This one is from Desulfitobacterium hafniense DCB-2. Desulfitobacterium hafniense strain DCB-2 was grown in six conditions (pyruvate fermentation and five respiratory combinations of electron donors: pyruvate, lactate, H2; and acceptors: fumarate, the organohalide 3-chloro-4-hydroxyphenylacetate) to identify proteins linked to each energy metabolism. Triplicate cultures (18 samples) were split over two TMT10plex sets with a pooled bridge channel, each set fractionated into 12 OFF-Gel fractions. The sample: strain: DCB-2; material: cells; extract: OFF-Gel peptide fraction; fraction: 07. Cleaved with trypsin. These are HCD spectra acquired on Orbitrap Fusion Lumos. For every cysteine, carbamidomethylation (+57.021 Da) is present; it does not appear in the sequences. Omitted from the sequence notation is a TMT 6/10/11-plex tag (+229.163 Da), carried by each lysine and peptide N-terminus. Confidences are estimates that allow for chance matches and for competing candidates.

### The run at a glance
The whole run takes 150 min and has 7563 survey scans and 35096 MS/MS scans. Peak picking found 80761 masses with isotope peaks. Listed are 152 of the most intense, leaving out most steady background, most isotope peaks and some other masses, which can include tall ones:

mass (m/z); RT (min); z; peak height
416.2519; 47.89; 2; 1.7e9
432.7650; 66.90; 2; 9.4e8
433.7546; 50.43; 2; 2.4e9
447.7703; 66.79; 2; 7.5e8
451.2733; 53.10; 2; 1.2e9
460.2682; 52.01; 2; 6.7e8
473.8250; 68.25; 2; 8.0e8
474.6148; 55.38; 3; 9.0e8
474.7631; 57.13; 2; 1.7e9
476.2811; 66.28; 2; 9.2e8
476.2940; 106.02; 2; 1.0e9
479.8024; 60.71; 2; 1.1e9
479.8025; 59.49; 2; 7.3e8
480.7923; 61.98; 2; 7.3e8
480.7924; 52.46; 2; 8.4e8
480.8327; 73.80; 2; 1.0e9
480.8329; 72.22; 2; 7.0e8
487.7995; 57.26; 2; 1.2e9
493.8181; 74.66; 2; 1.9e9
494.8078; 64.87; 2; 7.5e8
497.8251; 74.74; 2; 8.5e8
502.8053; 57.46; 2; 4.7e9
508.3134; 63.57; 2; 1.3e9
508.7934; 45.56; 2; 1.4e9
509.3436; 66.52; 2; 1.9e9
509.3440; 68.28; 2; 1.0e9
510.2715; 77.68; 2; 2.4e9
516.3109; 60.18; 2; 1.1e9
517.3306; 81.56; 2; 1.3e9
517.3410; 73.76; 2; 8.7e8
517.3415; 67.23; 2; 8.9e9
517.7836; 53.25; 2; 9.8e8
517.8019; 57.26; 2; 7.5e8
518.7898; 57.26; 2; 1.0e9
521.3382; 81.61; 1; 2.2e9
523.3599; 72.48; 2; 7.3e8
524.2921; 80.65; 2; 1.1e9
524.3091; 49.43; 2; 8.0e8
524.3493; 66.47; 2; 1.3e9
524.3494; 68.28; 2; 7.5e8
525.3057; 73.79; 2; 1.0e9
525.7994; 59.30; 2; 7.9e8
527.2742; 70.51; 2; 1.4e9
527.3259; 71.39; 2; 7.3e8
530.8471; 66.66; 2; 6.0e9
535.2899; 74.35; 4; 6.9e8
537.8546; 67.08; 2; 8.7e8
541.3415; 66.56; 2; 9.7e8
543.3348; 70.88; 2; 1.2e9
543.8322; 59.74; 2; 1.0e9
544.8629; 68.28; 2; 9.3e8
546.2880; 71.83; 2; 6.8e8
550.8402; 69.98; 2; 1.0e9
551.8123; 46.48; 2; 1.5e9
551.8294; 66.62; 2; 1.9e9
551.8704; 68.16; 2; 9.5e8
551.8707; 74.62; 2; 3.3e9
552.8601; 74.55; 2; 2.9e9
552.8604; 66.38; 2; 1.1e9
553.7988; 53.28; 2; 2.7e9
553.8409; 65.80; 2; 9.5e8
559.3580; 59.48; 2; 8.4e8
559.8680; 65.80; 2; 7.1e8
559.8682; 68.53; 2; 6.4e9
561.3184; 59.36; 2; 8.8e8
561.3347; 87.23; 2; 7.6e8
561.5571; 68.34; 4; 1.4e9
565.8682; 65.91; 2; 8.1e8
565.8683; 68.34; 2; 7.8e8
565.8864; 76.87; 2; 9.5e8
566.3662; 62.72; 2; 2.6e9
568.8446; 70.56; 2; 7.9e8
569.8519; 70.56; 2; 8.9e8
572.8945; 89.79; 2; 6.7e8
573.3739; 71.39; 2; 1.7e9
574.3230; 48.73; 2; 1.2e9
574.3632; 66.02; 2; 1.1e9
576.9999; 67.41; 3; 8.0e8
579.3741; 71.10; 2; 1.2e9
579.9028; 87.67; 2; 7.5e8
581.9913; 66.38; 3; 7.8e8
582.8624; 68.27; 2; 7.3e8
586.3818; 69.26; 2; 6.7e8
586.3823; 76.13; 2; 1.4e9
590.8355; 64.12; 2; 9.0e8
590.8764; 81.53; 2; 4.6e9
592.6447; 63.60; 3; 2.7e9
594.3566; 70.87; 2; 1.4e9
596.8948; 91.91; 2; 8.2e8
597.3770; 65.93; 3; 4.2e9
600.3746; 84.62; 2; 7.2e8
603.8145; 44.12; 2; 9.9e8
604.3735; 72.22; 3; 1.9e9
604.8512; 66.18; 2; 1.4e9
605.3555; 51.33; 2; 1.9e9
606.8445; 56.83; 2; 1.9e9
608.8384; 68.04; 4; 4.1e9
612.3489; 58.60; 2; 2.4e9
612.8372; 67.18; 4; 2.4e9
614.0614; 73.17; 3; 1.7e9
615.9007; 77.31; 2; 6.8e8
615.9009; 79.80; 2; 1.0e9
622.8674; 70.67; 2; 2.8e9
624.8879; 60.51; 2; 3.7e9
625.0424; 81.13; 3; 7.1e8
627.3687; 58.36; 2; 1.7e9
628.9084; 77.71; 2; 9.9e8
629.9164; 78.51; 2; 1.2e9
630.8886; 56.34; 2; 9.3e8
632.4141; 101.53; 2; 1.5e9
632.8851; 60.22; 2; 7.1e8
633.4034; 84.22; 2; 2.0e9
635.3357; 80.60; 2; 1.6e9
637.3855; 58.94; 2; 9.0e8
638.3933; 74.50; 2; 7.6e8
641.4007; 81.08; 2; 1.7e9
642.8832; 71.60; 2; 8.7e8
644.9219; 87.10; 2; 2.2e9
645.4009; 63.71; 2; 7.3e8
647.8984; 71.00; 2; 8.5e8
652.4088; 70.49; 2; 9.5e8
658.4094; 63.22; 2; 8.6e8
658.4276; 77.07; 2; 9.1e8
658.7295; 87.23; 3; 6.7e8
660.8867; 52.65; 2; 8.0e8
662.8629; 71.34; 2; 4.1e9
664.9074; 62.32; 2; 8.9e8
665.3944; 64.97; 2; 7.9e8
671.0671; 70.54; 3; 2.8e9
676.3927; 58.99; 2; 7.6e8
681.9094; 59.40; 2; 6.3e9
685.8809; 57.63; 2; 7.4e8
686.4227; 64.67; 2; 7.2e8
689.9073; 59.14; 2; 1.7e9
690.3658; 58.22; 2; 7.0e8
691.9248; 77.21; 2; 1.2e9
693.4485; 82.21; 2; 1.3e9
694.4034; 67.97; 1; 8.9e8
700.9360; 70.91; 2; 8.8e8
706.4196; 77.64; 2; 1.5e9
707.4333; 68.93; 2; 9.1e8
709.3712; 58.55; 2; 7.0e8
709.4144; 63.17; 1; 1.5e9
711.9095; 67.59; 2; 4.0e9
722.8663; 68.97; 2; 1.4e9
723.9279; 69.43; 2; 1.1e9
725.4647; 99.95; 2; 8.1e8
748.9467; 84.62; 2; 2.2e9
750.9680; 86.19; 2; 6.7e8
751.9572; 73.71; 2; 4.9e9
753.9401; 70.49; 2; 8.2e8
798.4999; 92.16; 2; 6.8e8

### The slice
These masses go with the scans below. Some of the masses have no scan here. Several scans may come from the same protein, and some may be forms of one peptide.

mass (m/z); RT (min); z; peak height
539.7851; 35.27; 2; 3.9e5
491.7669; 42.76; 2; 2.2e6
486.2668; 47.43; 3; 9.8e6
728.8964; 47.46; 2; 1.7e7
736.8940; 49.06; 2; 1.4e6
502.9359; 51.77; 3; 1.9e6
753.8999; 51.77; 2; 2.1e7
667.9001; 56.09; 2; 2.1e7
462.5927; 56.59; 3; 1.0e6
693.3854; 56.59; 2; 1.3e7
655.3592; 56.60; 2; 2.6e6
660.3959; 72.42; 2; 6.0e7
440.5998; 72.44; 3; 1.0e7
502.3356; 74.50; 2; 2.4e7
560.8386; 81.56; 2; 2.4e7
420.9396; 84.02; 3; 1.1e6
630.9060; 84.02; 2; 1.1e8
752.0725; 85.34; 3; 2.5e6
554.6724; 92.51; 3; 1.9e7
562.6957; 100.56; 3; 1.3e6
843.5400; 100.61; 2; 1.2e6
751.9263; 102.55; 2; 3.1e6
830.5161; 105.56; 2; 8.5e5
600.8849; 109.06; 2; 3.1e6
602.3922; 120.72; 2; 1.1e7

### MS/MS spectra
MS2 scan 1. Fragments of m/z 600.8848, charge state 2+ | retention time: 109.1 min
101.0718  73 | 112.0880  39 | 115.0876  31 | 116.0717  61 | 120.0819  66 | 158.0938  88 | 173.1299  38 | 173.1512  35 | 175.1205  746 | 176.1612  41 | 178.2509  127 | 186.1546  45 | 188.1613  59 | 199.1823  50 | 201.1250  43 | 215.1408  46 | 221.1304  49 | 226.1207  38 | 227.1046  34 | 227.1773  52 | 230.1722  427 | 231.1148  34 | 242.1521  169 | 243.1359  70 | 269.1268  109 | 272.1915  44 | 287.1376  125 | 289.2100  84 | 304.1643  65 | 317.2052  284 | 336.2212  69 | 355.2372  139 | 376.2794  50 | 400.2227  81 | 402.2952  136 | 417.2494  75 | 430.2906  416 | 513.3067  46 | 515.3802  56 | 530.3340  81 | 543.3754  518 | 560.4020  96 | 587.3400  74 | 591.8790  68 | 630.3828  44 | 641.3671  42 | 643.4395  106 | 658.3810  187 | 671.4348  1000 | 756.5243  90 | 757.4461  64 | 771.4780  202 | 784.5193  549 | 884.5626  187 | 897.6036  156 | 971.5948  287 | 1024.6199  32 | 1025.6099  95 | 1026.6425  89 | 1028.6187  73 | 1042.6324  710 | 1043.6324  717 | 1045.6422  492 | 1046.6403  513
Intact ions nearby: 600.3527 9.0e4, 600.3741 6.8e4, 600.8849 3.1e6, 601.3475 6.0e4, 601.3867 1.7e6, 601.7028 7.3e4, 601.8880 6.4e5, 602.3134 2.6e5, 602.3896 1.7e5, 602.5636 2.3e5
Interpreted peaks: 175.1205: y1 +R, 304.1643: y2 +E, 417.2494: y3 +L, 530.3340: y4 +L, 771.4780: y6 +LQ, 884.5626: y7 +I, 317.2052: b1 +S, 430.2906: b2 +I, 543.3754: b3 +L, 671.4348: b4 +Q, 784.5193: b5 +L, 897.6036: b6 +L, 1026.6425: b7 +E, 158.0938: y1-17, 287.1376: y2-17, 400.2227: y3-17, 513.3067: y4-17, 641.3671: y5-17, 289.2100: a1, 402.2952: a2, 515.3802: a3, 643.4395: a4, 756.5243: a5, 591.8790: precursor-18^2, 199.1823: int IL-28, 215.1408: int LE-28, 227.1773: int IL, 242.1521: int LQ, 243.1359: int LE, 355.2372: int ILQ, 101.0718: Q immonium, 112.0880: R-17 immonium, 230.1722: cleaved tag
Putative peptide: SILQLLER
Match confidence: high, 99%
Not ruled out: none found
Protein: ABC transporter related (Dhaf_1693, B8FPS5)

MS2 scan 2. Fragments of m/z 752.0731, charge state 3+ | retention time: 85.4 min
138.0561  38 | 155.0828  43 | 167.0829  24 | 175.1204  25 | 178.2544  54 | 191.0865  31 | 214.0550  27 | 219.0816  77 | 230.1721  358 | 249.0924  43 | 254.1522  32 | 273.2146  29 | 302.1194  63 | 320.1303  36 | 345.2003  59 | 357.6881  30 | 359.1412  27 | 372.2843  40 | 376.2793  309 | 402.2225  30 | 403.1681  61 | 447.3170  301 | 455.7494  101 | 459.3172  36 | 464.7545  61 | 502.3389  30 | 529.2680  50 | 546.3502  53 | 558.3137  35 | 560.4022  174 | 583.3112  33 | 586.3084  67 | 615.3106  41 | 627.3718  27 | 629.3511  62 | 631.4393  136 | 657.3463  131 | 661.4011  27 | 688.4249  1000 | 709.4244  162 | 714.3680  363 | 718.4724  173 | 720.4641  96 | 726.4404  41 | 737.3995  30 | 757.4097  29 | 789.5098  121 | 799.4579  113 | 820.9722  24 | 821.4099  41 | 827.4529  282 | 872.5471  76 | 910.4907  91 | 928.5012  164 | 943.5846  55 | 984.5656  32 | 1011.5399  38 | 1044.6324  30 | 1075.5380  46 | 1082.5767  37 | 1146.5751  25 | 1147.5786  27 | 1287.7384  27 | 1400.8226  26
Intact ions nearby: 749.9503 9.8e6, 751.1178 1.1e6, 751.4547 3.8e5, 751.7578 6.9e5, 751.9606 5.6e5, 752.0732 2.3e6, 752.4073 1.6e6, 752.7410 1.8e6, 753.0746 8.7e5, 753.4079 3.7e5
Interpreted peaks: 376.2793: y1 +K, 447.3170: y2 +A, 560.4022: y3 +L, 631.4393: y4 +A, 718.4724: y5 +S, 789.5098: y6 +A, 345.2003: b1 +D, 402.2225: b2 +G, 586.3084: b4 +PS, 657.3463: b5 +A, 714.3680: b6 +G, 827.4529: b7 +I, 928.5012: b8 +T, 1075.5380: b9 +M[Oxidation], 1146.5751: b10 +A, 872.5471: y7-64, 943.5846: y8-64, 1044.6324: y9-64, 910.4907: b8-18, 1011.5399: b9-64, 1082.5767: b10-64, 558.3137: a4, 629.3511: a5, 799.4579: a7, 155.0828: int GP, 191.0865: int M[Oxidation]A-28, 219.0816: int M[Oxidation]A, 249.0924: int TM[Oxidation], 302.1194: int TM[Oxidation]A-18, 320.1303: int TM[Oxidation]A, 230.1721: cleaved tag, 1147.5786: b10+i
Putative peptide: DGPSAGITM[Oxidation]ATAM[Oxidation]ASALAK
Match confidence: high, 99%
Not ruled out: none found
Protein: Lon protease (lon, B8FVH1)

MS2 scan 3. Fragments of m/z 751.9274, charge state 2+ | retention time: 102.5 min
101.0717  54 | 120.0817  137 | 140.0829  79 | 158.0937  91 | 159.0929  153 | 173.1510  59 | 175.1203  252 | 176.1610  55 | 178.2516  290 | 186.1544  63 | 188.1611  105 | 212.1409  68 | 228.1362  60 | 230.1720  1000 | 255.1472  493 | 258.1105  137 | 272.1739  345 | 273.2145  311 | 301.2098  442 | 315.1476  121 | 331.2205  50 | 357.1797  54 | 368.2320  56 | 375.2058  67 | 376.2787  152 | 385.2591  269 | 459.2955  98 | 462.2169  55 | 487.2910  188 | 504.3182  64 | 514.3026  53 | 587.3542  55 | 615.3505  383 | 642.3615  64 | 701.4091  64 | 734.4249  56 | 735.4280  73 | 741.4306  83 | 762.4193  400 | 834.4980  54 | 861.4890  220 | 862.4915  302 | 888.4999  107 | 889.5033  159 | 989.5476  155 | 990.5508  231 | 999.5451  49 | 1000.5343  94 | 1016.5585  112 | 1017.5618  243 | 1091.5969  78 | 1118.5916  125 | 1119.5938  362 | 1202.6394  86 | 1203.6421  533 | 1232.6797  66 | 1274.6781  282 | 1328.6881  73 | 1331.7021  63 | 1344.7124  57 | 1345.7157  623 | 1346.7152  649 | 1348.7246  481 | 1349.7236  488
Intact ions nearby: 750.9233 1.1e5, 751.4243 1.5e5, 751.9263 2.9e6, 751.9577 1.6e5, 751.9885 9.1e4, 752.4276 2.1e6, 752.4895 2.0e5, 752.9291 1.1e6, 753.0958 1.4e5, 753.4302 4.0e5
Interpreted peaks: 175.1203: y1 +R, 272.1739: y2 +P, 385.2591: y3 +L, 514.3026: y4 +E, 642.3615: y5 +Q, 741.4306: y6 +V, 888.4999: y7 +F, 1016.5585: y8 +Q, 1202.6394: y9 +W, 301.2098: b1 +A, 487.2910: b2 +W, 615.3505: b3 +Q, 762.4193: b4 +F, 861.4890: b5 +V, 989.5476: b6 +Q, 1118.5916: b7 +E, 158.0937: y1-17, 255.1472: y2-17, 368.2320: y3-17, 273.2145: a1, 459.2955: a2, 587.3542: a3, 734.4249: a4, 357.1797: int VQE, 375.2058: int QFV, 462.2169: int WQF, 101.0717: Q immonium, 120.0817: F immonium, 159.0929: W immonium, 230.1720: cleaved tag
Putative peptide: AWQFVQELPR
Match confidence: high, 99%
Not ruled out: none found
Protein: Phosphoglycerate mutase (Dhaf_2989, B8FYT9)

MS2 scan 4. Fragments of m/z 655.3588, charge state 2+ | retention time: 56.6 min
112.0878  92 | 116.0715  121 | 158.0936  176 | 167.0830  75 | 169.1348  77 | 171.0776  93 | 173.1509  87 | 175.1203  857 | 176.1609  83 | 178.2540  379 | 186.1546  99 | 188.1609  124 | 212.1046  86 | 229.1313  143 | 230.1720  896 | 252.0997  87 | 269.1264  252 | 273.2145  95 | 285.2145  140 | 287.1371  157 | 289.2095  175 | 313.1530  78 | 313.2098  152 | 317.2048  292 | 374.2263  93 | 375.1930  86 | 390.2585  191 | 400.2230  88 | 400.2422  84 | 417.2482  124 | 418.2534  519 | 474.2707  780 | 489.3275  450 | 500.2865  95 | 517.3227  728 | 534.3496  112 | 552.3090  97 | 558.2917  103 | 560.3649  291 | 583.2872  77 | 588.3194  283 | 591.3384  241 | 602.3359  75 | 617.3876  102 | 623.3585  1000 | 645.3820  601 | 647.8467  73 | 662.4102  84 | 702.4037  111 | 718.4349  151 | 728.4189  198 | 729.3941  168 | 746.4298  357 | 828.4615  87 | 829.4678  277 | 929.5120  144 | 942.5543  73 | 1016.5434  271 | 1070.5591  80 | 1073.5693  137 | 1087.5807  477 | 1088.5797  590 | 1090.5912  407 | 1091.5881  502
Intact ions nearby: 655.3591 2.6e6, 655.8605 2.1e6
Interpreted peaks: 175.1203: y1 +R, 417.2482: y3 +LE, 317.2048: b1 +S, 418.2534: b2 +T, 517.3227: b3 +V, 645.3820: b4 +Q, 746.4298: b5 +T, 158.0936: y1-17, 287.1371: y2-17, 400.2230: y3-17, 500.2865: y4-64, 729.3941: y6-64, 828.4615: y7-64, 929.5120: y8-64, 400.2422: b2-18, 728.4189: b5-18, 829.4678: b6-64, 942.5543: b7-64, 289.2095: a1, 390.2585: a2, 489.3275: a3, 617.3876: a4, 718.4349: a5, 623.3585: precursor-64^2, 112.0878: R-17 immonium, 230.1720: cleaved tag
Putative peptide: STVQTM[Oxidation]LER
Match confidence: high, 99%
Not ruled out: none found
Protein: Transcriptional repressor, CopY family (Dhaf_3223, B8G1I9)

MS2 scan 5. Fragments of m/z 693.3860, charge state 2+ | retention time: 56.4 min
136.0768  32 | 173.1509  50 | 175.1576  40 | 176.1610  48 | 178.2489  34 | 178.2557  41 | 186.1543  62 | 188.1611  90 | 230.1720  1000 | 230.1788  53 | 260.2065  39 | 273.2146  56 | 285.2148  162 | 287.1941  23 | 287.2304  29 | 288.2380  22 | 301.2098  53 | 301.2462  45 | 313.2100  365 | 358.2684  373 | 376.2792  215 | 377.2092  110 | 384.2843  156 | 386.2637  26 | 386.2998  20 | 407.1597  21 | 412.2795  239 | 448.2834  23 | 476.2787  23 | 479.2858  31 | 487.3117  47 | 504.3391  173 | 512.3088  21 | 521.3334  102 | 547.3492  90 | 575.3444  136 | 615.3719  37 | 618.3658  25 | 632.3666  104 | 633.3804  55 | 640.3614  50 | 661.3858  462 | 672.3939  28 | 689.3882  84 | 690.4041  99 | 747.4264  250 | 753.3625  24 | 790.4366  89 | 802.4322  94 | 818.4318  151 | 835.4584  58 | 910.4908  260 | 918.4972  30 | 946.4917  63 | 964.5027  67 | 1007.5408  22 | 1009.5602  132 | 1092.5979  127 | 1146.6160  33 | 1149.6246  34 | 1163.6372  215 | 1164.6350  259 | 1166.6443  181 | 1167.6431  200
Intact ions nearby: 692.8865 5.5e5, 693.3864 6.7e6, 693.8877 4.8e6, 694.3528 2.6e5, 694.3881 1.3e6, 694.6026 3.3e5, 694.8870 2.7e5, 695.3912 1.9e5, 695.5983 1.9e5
Interpreted peaks: 376.2792: y1 +K, 504.3391: y2 +Q, 633.3804: y3 +E, 690.4041: y4 +G, 747.4264: y5 +G, 910.4908: y6 +Y, 1009.5602: y7 +V, 377.2092: b1 +M[Oxidation], 476.2787: b2 +V, 358.2684: y1-18, 487.3117: y2-17, 615.3719: y3-18, 672.3939: y4-18, 412.2795: b2-64, 575.3444: b3-64, 632.3666: b4-64, 689.3882: b5-64, 818.4318: b6-64, 946.4917: b7-64, 448.2834: a2, 661.3858: precursor-64^2, 407.1597: int YGGE, 136.0768: Y immonium, 230.1720: cleaved tag
Putative peptide: M[Oxidation]VYGGEQK
Match confidence: high, 99%
Not ruled out: none found
Protein: Amidohydrolase (Dhaf_1389, B8G2C7)

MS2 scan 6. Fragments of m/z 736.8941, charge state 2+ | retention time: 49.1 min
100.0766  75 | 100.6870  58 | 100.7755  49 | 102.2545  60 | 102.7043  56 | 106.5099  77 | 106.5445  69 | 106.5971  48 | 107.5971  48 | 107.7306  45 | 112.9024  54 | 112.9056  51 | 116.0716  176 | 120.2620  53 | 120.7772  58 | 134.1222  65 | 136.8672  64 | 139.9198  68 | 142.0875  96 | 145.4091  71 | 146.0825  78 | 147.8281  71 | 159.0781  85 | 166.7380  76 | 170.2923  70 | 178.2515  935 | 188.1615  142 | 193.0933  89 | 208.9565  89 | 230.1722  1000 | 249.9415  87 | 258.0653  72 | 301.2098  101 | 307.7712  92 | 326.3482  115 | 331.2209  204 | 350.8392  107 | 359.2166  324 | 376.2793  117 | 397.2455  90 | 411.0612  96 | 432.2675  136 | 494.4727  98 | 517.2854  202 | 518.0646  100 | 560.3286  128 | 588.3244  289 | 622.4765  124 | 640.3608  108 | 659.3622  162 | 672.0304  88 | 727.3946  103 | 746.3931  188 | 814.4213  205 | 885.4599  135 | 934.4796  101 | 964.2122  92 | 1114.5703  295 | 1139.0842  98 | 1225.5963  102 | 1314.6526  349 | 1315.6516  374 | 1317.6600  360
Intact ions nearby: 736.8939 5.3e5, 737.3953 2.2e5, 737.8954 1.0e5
Interpreted peaks: 376.2793: y1 +K, 640.3608: y3 +TM[Dioxidation], 727.3946: y4 +S, 814.4213: y5 +S, 885.4599: y6 +A, 1114.5703: y9 +TGA, 359.2166: b1 +E, 517.2854: b3 +TG, 588.3244: b4 +A, 659.3622: b5 +A, 746.3931: b6 +S, 934.4796: b8 +ST, 331.2209: a1, 432.2675: a2, 560.3286: a4, 230.1722: cleaved tag
Putative peptide: ETGAASSTM[Dioxidation]K
Match confidence: fairly high, 90%
Not ruled out: none found
Protein: Uncharacterized protein (Dhaf_2990, B8FYU0)

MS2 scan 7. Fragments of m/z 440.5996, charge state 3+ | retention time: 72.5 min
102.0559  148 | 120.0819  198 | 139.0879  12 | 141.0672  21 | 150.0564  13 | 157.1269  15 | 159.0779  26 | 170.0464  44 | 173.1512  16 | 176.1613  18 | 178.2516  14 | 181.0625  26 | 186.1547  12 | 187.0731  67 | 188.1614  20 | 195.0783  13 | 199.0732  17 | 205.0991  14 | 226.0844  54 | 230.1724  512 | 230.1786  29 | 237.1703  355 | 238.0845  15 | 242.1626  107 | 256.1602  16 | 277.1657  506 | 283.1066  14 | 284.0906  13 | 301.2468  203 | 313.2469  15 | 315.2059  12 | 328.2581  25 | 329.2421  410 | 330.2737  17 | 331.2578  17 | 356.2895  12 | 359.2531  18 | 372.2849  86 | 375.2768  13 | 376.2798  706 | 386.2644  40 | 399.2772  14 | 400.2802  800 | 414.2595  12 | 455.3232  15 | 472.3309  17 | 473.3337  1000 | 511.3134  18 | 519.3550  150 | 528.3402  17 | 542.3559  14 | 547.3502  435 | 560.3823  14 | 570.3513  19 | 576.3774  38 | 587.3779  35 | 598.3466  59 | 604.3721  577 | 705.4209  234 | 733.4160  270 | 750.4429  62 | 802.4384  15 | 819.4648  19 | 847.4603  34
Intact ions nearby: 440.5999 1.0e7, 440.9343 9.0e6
Interpreted peaks: 376.2798: y1 +K, 473.3337: y2 +P, 237.1703: y2^2, 587.3779: y3 +N, 329.2421: b1 +V, 400.2802: b2 +A, 547.3502: b3 +F, 604.3721: b4 +G, 733.4160: b5 +E, 847.4603: b6 +N, 359.2531: y1-17, 455.3232: y2-18, 570.3513: y3-17, 301.2468: a1, 372.2849: a2, 519.3550: a3, 576.3774: a4, 705.4209: a5, 819.4648: a6, 159.0779: int GE-28, 187.0731: int GE, 205.0991: int FG, 102.0559: E immonium, 120.0819: F immonium, 230.1724: cleaved tag
Putative peptide: VAFGENPK
Match confidence: high, 99%
Not ruled out: none found
Protein: Amidohydrolase (Dhaf_1389, B8G2C7)

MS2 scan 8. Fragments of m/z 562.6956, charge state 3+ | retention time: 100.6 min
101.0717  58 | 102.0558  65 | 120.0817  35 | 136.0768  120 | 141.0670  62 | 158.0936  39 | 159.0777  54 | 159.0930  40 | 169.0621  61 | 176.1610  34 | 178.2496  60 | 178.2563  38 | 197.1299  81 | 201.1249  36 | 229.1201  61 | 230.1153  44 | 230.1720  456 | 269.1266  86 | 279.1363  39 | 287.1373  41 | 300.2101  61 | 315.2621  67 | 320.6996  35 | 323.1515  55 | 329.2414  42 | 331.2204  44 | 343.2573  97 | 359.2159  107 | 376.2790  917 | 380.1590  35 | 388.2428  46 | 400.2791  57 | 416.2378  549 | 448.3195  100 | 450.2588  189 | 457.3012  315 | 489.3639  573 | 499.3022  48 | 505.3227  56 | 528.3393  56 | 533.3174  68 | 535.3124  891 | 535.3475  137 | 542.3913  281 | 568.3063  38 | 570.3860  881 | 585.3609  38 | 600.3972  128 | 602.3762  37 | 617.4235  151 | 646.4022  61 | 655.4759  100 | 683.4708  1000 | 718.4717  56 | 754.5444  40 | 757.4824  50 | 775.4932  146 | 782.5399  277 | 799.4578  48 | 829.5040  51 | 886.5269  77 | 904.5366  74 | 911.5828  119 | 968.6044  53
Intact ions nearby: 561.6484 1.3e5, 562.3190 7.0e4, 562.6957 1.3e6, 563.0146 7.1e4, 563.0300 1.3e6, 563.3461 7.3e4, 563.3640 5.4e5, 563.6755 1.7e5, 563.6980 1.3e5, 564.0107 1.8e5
Interpreted peaks: 376.2790: y1 +K, 489.3639: y2 +I, 617.4235: y3 +Q, 718.4717: y4 +T, 775.4932: y5 +G, 904.5366: y6 +E, 343.2573: b1 +I, 400.2791: b2 +G, 457.3012: b3 +G, 570.3860: b4 +I, 683.4708: b5 +L, 782.5399: b6 +V, 911.5828: b7 +E, 968.6044: b8 +G, 600.3972: y3-17, 757.4824: y5-18, 886.5269: y6-18, 315.2621: a1, 542.3913: a4, 655.4759: a5, 754.5444: a6, 141.0670: int GT-18, 159.0777: int GT, 201.1249: int VE-28, 229.1201: int VE, 230.1153: int TQ, 269.1266: int GTQ-18, 287.1373: int GTQ, 101.0717: Q immonium, 102.0558: E immonium, 230.1720: cleaved tag
Putative peptide: IGGILVEGTQIK
Match confidence: high, 99%
Not ruled out: none found
Protein: Amidohydrolase (Dhaf_1389, B8G2C7)

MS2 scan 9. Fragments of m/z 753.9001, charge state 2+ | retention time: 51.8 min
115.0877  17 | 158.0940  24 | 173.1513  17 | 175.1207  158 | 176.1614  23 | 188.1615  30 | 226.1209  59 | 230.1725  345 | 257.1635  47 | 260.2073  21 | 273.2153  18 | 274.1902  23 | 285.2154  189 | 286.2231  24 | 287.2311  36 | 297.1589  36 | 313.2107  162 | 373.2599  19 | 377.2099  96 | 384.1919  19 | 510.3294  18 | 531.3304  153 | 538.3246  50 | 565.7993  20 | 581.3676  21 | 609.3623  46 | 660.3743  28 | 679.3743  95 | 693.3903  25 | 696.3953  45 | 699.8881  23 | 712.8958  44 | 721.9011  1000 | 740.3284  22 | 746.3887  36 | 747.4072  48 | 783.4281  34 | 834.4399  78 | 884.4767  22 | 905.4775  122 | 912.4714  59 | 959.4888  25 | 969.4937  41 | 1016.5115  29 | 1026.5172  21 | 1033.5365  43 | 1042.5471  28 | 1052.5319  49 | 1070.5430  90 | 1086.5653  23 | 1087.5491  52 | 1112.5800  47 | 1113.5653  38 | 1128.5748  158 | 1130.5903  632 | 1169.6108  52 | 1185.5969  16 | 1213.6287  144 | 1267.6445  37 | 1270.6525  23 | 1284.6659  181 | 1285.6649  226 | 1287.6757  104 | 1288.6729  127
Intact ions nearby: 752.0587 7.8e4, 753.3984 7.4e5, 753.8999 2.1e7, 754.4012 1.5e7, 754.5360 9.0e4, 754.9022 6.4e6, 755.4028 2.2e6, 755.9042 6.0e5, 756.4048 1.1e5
Interpreted peaks: 175.1207: y1 +R, 274.1902: y2 +V, 373.2599: y3 +V, 531.3304: y5 +GT, 660.3743: y6 +E, 747.4072: y7 +S, 834.4399: y8 +S, 905.4775: y9 +A, 1033.5365: y10 +Q, 1130.5903: y11 +P, 565.7993: y11^2, 377.2099: b1 +M[Oxidation], 158.0940: y1-17, 257.1635: y2-17, 1016.5115: y10-17, 1112.5800: y11-18, 1113.5653: y11-17, 538.3246: b3-64, 609.3623: b4-64, 696.3953: b5-64, 783.4281: b6-64, 912.4714: b7-64, 969.4937: b8-64, 1070.5430: b9-64, 1169.6108: b10-64, 721.9011: precursor-64^2, 297.1589: int PQA, 384.1919: int PQAS, 230.1725: cleaved tag
Putative peptide: M[Oxidation]PQASSEGTVVR
Match confidence: high, 99%
Not ruled out: none found
Protein: Lon protease (lon, B8FVH1)

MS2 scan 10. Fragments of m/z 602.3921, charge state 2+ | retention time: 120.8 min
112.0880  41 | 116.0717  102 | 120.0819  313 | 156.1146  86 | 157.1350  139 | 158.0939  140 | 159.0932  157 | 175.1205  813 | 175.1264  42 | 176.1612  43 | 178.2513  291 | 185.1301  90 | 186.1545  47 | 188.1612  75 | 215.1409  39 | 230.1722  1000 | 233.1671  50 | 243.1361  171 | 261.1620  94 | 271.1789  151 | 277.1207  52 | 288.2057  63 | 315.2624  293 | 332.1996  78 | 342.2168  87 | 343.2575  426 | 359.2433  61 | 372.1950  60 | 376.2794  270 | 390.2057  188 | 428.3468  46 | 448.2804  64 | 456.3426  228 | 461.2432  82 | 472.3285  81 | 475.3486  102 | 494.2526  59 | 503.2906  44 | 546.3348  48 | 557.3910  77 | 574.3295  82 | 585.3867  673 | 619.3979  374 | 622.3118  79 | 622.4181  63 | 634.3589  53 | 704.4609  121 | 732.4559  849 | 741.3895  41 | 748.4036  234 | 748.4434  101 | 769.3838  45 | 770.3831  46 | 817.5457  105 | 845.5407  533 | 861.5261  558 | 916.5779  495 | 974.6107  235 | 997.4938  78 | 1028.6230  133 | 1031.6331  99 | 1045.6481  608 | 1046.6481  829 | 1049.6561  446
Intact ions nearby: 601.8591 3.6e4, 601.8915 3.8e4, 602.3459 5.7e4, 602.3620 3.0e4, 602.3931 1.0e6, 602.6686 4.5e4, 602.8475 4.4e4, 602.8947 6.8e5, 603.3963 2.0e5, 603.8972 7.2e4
Interpreted peaks: 175.1205: y1 +R, 288.2057: y2 +I, 359.2433: y3 +A, 472.3285: y4 +L, 619.3979: y5 +F, 748.4434: y6 +E, 861.5261: y7 +L, 343.2575: b1 +I, 456.3426: b2 +L, 585.3867: b3 +E, 732.4559: b4 +F, 845.5407: b5 +L, 916.5779: b6 +A, 158.0939: y1-17, 271.1789: y2-17, 342.2168: y3-17, 315.2624: a1, 428.3468: a2, 557.3910: a3, 704.4609: a4, 817.5457: a5, 157.1350: int LA-28, 185.1301: int LA, 215.1409: int LE-28, 233.1671: int FL-28, 243.1361: int LE, 261.1620: int FL, 277.1207: int EF, 332.1996: int FLA, 372.1950: int LEF-18, 390.2057: int LEF, 461.2432: int EFLA, 503.2906: int LEFL, 112.0880: R-17 immonium, 120.0819: F immonium, 230.1722: cleaved tag
Putative peptide: ILEFLAIR
Match confidence: high, 99%
Not ruled out: none found
Protein: Lon protease (lon, B8FVH1)

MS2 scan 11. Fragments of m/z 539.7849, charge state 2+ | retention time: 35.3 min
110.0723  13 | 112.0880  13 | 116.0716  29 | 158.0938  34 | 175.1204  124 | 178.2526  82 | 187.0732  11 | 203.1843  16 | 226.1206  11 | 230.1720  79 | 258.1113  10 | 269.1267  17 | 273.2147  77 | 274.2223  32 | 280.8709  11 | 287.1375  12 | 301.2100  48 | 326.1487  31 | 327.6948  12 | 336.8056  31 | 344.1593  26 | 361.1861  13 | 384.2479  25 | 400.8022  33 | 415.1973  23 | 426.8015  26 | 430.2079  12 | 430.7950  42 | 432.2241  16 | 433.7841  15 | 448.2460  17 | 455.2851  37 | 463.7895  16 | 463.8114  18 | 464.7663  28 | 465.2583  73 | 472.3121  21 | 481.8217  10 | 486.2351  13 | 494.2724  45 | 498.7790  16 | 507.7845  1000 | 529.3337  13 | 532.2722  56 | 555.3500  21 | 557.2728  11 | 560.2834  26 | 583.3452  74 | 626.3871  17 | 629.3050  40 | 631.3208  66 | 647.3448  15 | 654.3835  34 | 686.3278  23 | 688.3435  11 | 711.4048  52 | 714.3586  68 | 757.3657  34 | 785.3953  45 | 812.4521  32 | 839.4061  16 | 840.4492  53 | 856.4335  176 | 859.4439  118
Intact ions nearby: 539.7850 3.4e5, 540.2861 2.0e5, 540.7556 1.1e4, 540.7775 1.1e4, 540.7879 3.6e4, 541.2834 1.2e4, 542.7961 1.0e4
Interpreted peaks: 175.1204: y1 +R, 361.1861: y3 +GE, 432.2241: y4 +A, 560.2834: y5 +Q, 631.3208: y6 +A, 301.2100: b1 +A, 448.2460: b2 +M[Oxidation], 647.3448: b4 +AQ, 158.0938: y1-17, 287.1375: y2-17, 344.1593: y3-17, 415.1973: y4-17, 714.3586: y7-64, 384.2479: b2-64, 455.2851: b3-64, 583.3452: b4-64, 654.3835: b5-64, 711.4048: b6-64, 840.4492: b7-64, 273.2147: a1, 507.7845: precursor-64^2, 112.0880: R-17 immonium, 230.1720: cleaved tag
Putative peptide: AM[Oxidation]AQAGER
Match confidence: fairly high, 95%
Not ruled out: none found
Protein: Type II secretion system protein (Dhaf_3526, B8FQ83)

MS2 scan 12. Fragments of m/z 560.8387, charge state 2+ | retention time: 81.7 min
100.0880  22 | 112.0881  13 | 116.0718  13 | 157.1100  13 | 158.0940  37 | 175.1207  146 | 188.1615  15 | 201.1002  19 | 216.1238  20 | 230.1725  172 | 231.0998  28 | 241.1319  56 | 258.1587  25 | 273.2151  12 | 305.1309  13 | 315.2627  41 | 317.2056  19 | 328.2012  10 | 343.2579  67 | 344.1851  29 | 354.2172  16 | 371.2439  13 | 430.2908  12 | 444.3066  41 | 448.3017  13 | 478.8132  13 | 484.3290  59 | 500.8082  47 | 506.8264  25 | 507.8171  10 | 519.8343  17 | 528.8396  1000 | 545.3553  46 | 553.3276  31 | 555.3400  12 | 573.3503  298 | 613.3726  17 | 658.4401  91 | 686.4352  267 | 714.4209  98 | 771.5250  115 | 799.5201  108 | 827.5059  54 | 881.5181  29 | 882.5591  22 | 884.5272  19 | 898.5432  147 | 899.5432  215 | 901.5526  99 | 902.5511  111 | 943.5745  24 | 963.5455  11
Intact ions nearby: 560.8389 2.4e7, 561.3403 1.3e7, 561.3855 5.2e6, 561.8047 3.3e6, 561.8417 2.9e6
Interpreted peaks: 175.1207: y1 +R, 343.2579: b1 +L, 444.3066: b2 +T, 573.3503: b3 +E, 686.4352: b4 +I, 799.5201: b5 +I, 157.1100: y1-18, 158.0940: y1-17, 258.1587: y2-64, 305.1309: y2-17, 371.2439: y3-64, 484.3290: y4-64, 613.3726: y5-64, 714.4209: y6-64, 555.3400: b3-18, 882.5591: b6-64, 315.2627: a1, 545.3553: a3, 658.4401: a4, 771.5250: a5, 528.8396: precursor-64^2, 344.1851: int TEI, 112.0881: R-17 immonium, 230.1725: cleaved tag
Putative peptide: LTEIIM[Oxidation]R
Match confidence: high, 99%
Not ruled out: none found
Protein: Lon protease (lon, B8FVH1)

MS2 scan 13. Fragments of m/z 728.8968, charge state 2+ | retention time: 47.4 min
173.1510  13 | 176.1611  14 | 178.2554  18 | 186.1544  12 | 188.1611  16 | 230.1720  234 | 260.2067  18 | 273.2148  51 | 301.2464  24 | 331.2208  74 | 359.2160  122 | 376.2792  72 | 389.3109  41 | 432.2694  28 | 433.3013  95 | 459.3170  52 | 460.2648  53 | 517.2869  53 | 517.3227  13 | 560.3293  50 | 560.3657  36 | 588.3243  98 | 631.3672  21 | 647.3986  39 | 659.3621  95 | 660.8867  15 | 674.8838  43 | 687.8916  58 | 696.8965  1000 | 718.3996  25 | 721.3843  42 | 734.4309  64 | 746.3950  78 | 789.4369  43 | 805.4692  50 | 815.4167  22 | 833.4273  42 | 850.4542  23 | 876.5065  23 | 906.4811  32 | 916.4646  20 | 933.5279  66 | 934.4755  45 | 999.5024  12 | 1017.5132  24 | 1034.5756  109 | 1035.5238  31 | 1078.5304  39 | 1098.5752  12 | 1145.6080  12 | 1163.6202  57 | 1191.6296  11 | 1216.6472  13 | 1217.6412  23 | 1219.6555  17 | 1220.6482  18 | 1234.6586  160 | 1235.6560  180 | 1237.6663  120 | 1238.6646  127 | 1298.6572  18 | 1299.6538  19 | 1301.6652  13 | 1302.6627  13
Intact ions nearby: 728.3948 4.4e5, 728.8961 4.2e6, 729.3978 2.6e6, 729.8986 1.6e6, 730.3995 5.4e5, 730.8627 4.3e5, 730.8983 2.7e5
Against scan 6, this peptide measures about 15.99 Da lighter. Recurring here: scan 6's b1, b3, b4, b5, b6, b8 and y1. Shifted by that mass: that scan's y9 to 1098.5752.
Interpreted peaks: 376.2792: y1 +K, 1098.5752: y9, 359.2160: b1 +E, 460.2648: b2 +T, 517.2869: b3 +G, 588.3243: b4 +A, 659.3621: b5 +A, 746.3950: b6 +S, 833.4273: b7 +S, 934.4755: b8 +T, 459.3170: y2-64, 560.3657: y3-64, 647.3986: y4-64, 734.4309: y5-64, 805.4692: y6-64, 876.5065: y7-64, 933.5279: y8-64, 1034.5756: y9-64, 815.4167: b7-18, 916.4646: b8-18, 1017.5132: b9-64, 331.2208: a1, 432.2694: a2, 560.3293: a4, 631.3672: a5, 718.3996: a6, 906.4811: a8, 696.8965: precursor-64^2, 230.1720: cleaved tag
Putative peptide: ETGAASSTM[Oxidation]K
Match confidence: high, 99%
Not ruled out: none found
Protein: Uncharacterized protein (Dhaf_2990, B8FYU0)

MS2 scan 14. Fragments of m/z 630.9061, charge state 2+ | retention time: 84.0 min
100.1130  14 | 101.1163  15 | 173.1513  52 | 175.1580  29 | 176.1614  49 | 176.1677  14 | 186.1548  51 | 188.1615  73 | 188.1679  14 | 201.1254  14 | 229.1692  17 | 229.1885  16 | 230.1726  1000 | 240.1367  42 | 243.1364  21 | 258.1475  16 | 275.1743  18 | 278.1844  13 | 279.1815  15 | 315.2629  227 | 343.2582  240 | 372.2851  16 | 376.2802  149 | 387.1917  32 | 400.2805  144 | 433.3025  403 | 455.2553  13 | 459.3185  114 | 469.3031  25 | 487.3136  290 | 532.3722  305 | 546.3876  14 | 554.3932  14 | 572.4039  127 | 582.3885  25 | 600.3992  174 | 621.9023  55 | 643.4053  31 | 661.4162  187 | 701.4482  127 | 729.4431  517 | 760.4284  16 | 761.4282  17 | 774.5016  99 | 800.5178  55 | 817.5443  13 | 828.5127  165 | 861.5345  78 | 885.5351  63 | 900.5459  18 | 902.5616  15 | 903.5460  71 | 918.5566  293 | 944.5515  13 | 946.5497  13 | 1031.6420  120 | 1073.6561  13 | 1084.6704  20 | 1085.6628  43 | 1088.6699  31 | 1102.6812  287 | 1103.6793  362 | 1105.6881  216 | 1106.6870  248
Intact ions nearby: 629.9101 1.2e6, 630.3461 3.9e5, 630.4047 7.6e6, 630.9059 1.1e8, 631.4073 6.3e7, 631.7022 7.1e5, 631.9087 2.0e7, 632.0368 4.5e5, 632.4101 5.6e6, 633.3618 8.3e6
Interpreted peaks: 376.2802: y1 +K, 433.3025: y2 +G, 532.3722: y3 +V, 661.4162: y4 +E, 774.5016: y5 +L, 861.5345: y6 +S, 918.5566: y7 +G, 343.2582: b1 +L, 400.2805: b2 +G, 487.3136: b3 +S, 600.3992: b4 +L, 729.4431: b5 +E, 828.5127: b6 +V, 885.5351: b7 +G, 643.4053: y4-18, 900.5459: y7-18, 469.3031: b3-18, 582.3885: b4-18, 315.2629: a1, 372.2851: a2, 459.3185: a3, 572.4039: a4, 701.4482: a5, 800.5178: a6, 621.9023: precursor-18^2, 201.1254: int SL, 240.1367: int GSL-18, 243.1364: int LE, 258.1475: int GSL, 387.1917: int GSLE, 230.1726: cleaved tag
Putative peptide: LGSLEVGK
Match confidence: high, 99%
Not ruled out: none found
Protein: Amidohydrolase (Dhaf_1389, B8G2C7)

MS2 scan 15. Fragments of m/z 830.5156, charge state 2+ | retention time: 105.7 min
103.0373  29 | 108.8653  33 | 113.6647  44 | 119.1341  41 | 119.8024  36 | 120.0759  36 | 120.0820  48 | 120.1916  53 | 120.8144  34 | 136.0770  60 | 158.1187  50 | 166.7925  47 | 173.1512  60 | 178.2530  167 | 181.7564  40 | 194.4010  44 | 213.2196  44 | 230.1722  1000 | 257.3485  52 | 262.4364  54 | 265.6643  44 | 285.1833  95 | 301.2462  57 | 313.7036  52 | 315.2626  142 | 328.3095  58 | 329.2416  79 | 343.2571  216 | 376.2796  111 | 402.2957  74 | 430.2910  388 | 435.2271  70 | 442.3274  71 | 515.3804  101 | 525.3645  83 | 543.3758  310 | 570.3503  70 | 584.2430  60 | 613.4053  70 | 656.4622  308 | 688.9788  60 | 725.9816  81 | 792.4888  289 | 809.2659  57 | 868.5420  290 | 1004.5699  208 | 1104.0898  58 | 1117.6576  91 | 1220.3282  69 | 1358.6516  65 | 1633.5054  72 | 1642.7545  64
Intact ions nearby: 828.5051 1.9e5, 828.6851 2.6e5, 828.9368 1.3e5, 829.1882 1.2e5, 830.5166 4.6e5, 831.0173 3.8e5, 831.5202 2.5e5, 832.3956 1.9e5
Interpreted peaks: 435.2271: y4, 792.4888: y5 +K, 1004.5699: y7 +PD, 1117.6576: y8 +L, 343.2571: b1 +L, 430.2910: b2 +S, 543.3758: b3 +L, 656.4622: b4 +L, 868.5420: b6 +PD, 613.4053: b7^2 +K, 525.3645: b3-18, 315.2626: a1, 402.2957: a2, 515.3804: a3, 570.3503: int PDK, 136.0770: Y immonium, 230.1722: cleaved tag
Putative peptide: LSLLPDKPGVY
Match confidence: high, 99%
Not ruled out: none found
Protein: UvrABC system protein C (uvrC, Q24WC0)

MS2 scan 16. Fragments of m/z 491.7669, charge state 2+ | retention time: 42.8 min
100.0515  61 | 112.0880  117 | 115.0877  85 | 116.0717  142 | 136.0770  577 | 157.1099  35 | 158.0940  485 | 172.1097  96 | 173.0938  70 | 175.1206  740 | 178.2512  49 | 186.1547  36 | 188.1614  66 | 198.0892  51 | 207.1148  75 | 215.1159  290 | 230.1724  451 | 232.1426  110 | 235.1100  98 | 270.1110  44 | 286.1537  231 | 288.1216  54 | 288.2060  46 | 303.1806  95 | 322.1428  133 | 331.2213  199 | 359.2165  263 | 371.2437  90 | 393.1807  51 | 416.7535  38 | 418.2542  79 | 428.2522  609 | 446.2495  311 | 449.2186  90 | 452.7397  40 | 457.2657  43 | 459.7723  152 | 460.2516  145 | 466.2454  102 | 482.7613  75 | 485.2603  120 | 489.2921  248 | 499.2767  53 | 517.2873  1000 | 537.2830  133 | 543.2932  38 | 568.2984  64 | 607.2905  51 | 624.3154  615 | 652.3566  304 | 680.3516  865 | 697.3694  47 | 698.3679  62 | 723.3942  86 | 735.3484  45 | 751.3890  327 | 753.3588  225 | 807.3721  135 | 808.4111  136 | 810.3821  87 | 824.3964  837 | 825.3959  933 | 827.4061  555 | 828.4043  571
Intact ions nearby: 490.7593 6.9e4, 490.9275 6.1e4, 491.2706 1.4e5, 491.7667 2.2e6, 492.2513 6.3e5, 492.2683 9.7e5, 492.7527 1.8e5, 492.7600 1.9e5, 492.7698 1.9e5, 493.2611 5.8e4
Interpreted peaks: 175.1206: y1 +R, 232.1426: y2 +G, 303.1806: y3 +A, 466.2454: y4 +Y, 537.2830: y5 +A, 624.3154: y6 +S, 359.2165: b1 +E, 446.2495: b2 +S, 517.2873: b3 +A, 680.3516: b4 +Y, 751.3890: b5 +A, 808.4111: b6 +G, 157.1099: y1-18, 158.0940: y1-17, 215.1159: y2-17, 286.1537: y3-17, 449.2186: y4-17, 607.2905: y6-17, 499.2767: b3-18, 331.2213: a1, 418.2542: a2, 489.2921: a3, 652.3566: a4, 723.3942: a5, 482.7613: precursor-18^2, 207.1148: int AY-28, 235.1100: int AY, 322.1428: int SAY, 393.1807: int SAYA, 112.0880: R-17 immonium, 136.0770: Y immonium, 230.1724: cleaved tag
Putative peptide: ESAYAGR
Match confidence: high, 99%
Not ruled out: none found
Protein: Lon protease (lon, B8FVH1)

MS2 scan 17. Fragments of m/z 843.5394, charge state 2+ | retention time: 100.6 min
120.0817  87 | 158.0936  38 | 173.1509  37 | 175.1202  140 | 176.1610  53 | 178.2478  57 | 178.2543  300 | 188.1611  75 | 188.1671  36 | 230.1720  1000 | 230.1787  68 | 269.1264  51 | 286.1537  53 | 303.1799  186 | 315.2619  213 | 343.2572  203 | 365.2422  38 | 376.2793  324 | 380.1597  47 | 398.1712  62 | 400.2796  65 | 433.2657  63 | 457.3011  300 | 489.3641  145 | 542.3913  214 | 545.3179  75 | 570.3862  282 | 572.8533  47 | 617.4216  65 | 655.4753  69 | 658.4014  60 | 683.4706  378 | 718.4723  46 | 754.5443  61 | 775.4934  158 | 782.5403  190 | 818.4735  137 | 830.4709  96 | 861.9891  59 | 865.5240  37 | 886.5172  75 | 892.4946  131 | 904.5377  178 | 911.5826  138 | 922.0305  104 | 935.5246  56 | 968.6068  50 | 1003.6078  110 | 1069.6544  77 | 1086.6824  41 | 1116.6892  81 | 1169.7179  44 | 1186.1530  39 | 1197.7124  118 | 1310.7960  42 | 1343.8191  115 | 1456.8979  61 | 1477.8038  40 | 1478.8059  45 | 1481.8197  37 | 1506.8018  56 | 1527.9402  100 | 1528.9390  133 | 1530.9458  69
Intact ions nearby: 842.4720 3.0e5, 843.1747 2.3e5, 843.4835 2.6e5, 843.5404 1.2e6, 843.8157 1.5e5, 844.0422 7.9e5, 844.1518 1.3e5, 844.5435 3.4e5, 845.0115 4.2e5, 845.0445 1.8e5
The same neutral mass as scan 8, at another charge and at about the same time. The peaks in common include scan 8's b7, b8, y1, y2, y3, y4, y5 and y6.
Interpreted peaks: 376.2793: y1 +K, 489.3641: y2 +I, 617.4216: y3 +Q, 718.4723: y4 +T, 775.4934: y5 +G, 904.5377: y6 +E, 1003.6078: y7 +V, 1116.6892: y8 +L, 1343.8191: y11 +GGI, 343.2572: b1 +I, 400.2796: b2 +G, 457.3011: b3 +G, 570.3862: b4 +I, 683.4706: b5 +L, 782.5403: b6 +V, 911.5826: b7 +E, 968.6068: b8 +G, 1069.6544: b9 +T, 1197.7124: b10 +Q, 1310.7960: b11 +I, 315.2619: a1, 542.3913: a4, 655.4753: a5, 754.5443: a6, 1169.7179: a10, 230.1720: cleaved tag
Putative peptide: IGGILVEGTQIK
Match confidence: high, 99%
Not ruled out: none found
Protein: Amidohydrolase (Dhaf_1389, B8G2C7)

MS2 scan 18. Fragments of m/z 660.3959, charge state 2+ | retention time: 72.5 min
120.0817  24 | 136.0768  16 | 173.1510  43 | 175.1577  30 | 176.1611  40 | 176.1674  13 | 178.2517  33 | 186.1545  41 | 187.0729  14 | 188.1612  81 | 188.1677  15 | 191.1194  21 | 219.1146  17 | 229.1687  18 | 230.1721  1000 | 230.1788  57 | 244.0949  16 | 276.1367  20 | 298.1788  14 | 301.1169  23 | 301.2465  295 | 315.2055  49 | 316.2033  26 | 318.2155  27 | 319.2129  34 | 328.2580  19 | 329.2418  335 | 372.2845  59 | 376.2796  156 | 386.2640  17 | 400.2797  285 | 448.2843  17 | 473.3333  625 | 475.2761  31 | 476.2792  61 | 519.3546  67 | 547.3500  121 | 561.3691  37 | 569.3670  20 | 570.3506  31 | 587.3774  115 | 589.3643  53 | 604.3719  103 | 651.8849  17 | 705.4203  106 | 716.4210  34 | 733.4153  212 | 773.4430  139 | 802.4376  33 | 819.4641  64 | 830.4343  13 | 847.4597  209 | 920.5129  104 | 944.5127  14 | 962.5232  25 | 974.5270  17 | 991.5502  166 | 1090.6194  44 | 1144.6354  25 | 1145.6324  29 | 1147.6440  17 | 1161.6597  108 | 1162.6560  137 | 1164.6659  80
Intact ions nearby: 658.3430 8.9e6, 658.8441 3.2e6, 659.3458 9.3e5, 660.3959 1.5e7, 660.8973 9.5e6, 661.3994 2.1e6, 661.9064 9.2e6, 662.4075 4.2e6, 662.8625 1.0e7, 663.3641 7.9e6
The same neutral mass as scan 7, at another charge and at about the same time. Recurring here: that scan's b2, b3, b4, b5, b6, y1, y2 and y3.
Interpreted peaks: 376.2796: y1 +K, 473.3333: y2 +P, 587.3774: y3 +N, 716.4210: y4 +E, 773.4430: y5 +G, 920.5129: y6 +F, 991.5502: y7 +A, 329.2418: b1 +V, 400.2797: b2 +A, 547.3500: b3 +F, 604.3719: b4 +G, 733.4153: b5 +E, 847.4597: b6 +N, 944.5127: b7 +P, 569.3670: y3-18, 570.3506: y3-17, 974.5270: y7-17, 830.4343: b6-17, 301.2465: a1, 372.2845: a2, 519.3546: a3, 705.4203: a5, 819.4641: a6, 651.8849: precursor-17^2, 187.0729: int GE, 191.1194: int AF-28, 219.1146: int AF, 244.0949: int EN, 276.1367: int AFG, 301.1169: int GEN, 120.0817: F immonium, 230.1721: cleaved tag
Putative peptide: VAFGENPK
Match confidence: high, 99%
Not ruled out: none found
Protein: Amidohydrolase (Dhaf_1389, B8G2C7)

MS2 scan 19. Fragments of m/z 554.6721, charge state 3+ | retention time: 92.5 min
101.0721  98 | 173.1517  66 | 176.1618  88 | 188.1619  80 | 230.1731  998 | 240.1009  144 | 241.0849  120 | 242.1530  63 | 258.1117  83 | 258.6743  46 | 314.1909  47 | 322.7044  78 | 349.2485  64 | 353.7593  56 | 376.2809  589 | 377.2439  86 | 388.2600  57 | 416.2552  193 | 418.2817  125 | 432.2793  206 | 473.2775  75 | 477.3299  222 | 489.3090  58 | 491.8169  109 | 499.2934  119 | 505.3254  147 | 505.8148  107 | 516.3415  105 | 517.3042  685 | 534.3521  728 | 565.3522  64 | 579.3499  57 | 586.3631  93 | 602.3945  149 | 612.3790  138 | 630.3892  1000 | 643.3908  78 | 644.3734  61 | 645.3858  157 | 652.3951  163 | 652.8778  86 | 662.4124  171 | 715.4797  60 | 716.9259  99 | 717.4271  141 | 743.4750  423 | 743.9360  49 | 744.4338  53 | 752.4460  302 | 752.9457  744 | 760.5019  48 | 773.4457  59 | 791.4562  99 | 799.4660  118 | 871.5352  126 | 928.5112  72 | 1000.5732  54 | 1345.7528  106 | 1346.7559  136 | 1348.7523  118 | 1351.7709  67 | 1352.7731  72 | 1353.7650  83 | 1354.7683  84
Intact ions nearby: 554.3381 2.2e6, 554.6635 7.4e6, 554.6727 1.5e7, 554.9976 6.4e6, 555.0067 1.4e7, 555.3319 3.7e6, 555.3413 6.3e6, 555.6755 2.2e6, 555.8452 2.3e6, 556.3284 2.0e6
Interpreted peaks: 376.2809: y1 +K, 505.3254: y2 +E, 652.3951: y3 +F, 799.4660: y4 +F, 928.5112: y5 +E, 643.3908: y6^2 +K, 377.2439: b1 +F, 432.2793: b3^2 +KE, 505.8148: b4^2 +F, 579.3499: b5^2 +F, 349.2485: a1, 230.1731: cleaved tag
Putative peptide: FKEFFEK
Match confidence: high, 99%
Not ruled out: none found
Protein: Uncharacterized protein (Dhaf_2990, B8FYU0)

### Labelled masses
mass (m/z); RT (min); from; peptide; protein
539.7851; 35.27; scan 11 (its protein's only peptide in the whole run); AM[Oxidation]AQAGER; Type II secretion system protein (B8FQ83) (rests on one peptide)
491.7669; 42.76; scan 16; ESAYAGR; lon
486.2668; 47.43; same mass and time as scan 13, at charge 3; ETGAASSTM[Oxidation]K; Uncharacterized protein (B8FYU0)
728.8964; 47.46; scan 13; ETGAASSTM[Oxidation]K; Uncharacterized protein (B8FYU0)
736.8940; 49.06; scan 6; ETGAASSTM[Dioxidation]K; Uncharacterized protein (B8FYU0)
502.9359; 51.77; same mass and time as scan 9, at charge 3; M[Oxidation]PQASSEGTVVR; lon
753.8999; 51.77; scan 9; M[Oxidation]PQASSEGTVVR; lon
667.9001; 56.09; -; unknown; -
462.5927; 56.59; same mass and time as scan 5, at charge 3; M[Oxidation]VYGGEQK; Amidohydrolase (B8G2C7)
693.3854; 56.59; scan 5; M[Oxidation]VYGGEQK; Amidohydrolase (B8G2C7)
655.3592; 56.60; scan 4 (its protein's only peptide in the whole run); STVQTM[Oxidation]LER; Transcriptional repressor, CopY family (B8G1I9) (rests on one peptide)
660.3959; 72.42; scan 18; VAFGENPK; Amidohydrolase (B8G2C7)
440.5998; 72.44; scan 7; VAFGENPK; Amidohydrolase (B8G2C7)
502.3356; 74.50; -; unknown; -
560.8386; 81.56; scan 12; LTEIIM[Oxidation]R; lon
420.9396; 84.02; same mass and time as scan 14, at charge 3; LGSLEVGK; Amidohydrolase (B8G2C7)
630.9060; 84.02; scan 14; LGSLEVGK; Amidohydrolase (B8G2C7)
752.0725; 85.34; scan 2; DGPSAGITM[Oxidation]ATAM[Oxidation]ASALAK; lon
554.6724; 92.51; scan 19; FKEFFEK; Uncharacterized protein (B8FYU0)
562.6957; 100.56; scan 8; IGGILVEGTQIK; Amidohydrolase (B8G2C7)
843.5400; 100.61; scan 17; IGGILVEGTQIK; Amidohydrolase (B8G2C7)
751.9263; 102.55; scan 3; AWQFVQELPR; Phosphoglycerate mutase (B8FYT9)
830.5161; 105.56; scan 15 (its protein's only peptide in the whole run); LSLLPDKPGVY; uvrC (rests on one peptide)
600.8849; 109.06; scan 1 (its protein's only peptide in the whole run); SILQLLER; ABC transporter related (B8FPS5) (rests on one peptide)
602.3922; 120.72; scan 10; ILEFLAIR; lon

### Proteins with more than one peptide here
- Scans 2, 9, 10, 12 and 16: 5 peptides of Lon protease (lon, B8FVH1). These scans cover residues 193-199, 278-289, 331-338, 633-639 and 673-691 of its 804 residues.
- Scans 5, 7, 8, 14, 17 and 18: 4 peptides of Amidohydrolase (Dhaf_1389, B8G2C7). These scans cover residues 23-34, 153-168 and 352-359 of its 389 residues.
- Scans 6, 13 and 19: 2 peptides of Uncharacterized protein (Dhaf_2990, B8FYU0). These scans cover residues 11-17 and 37-46 of its 160 residues.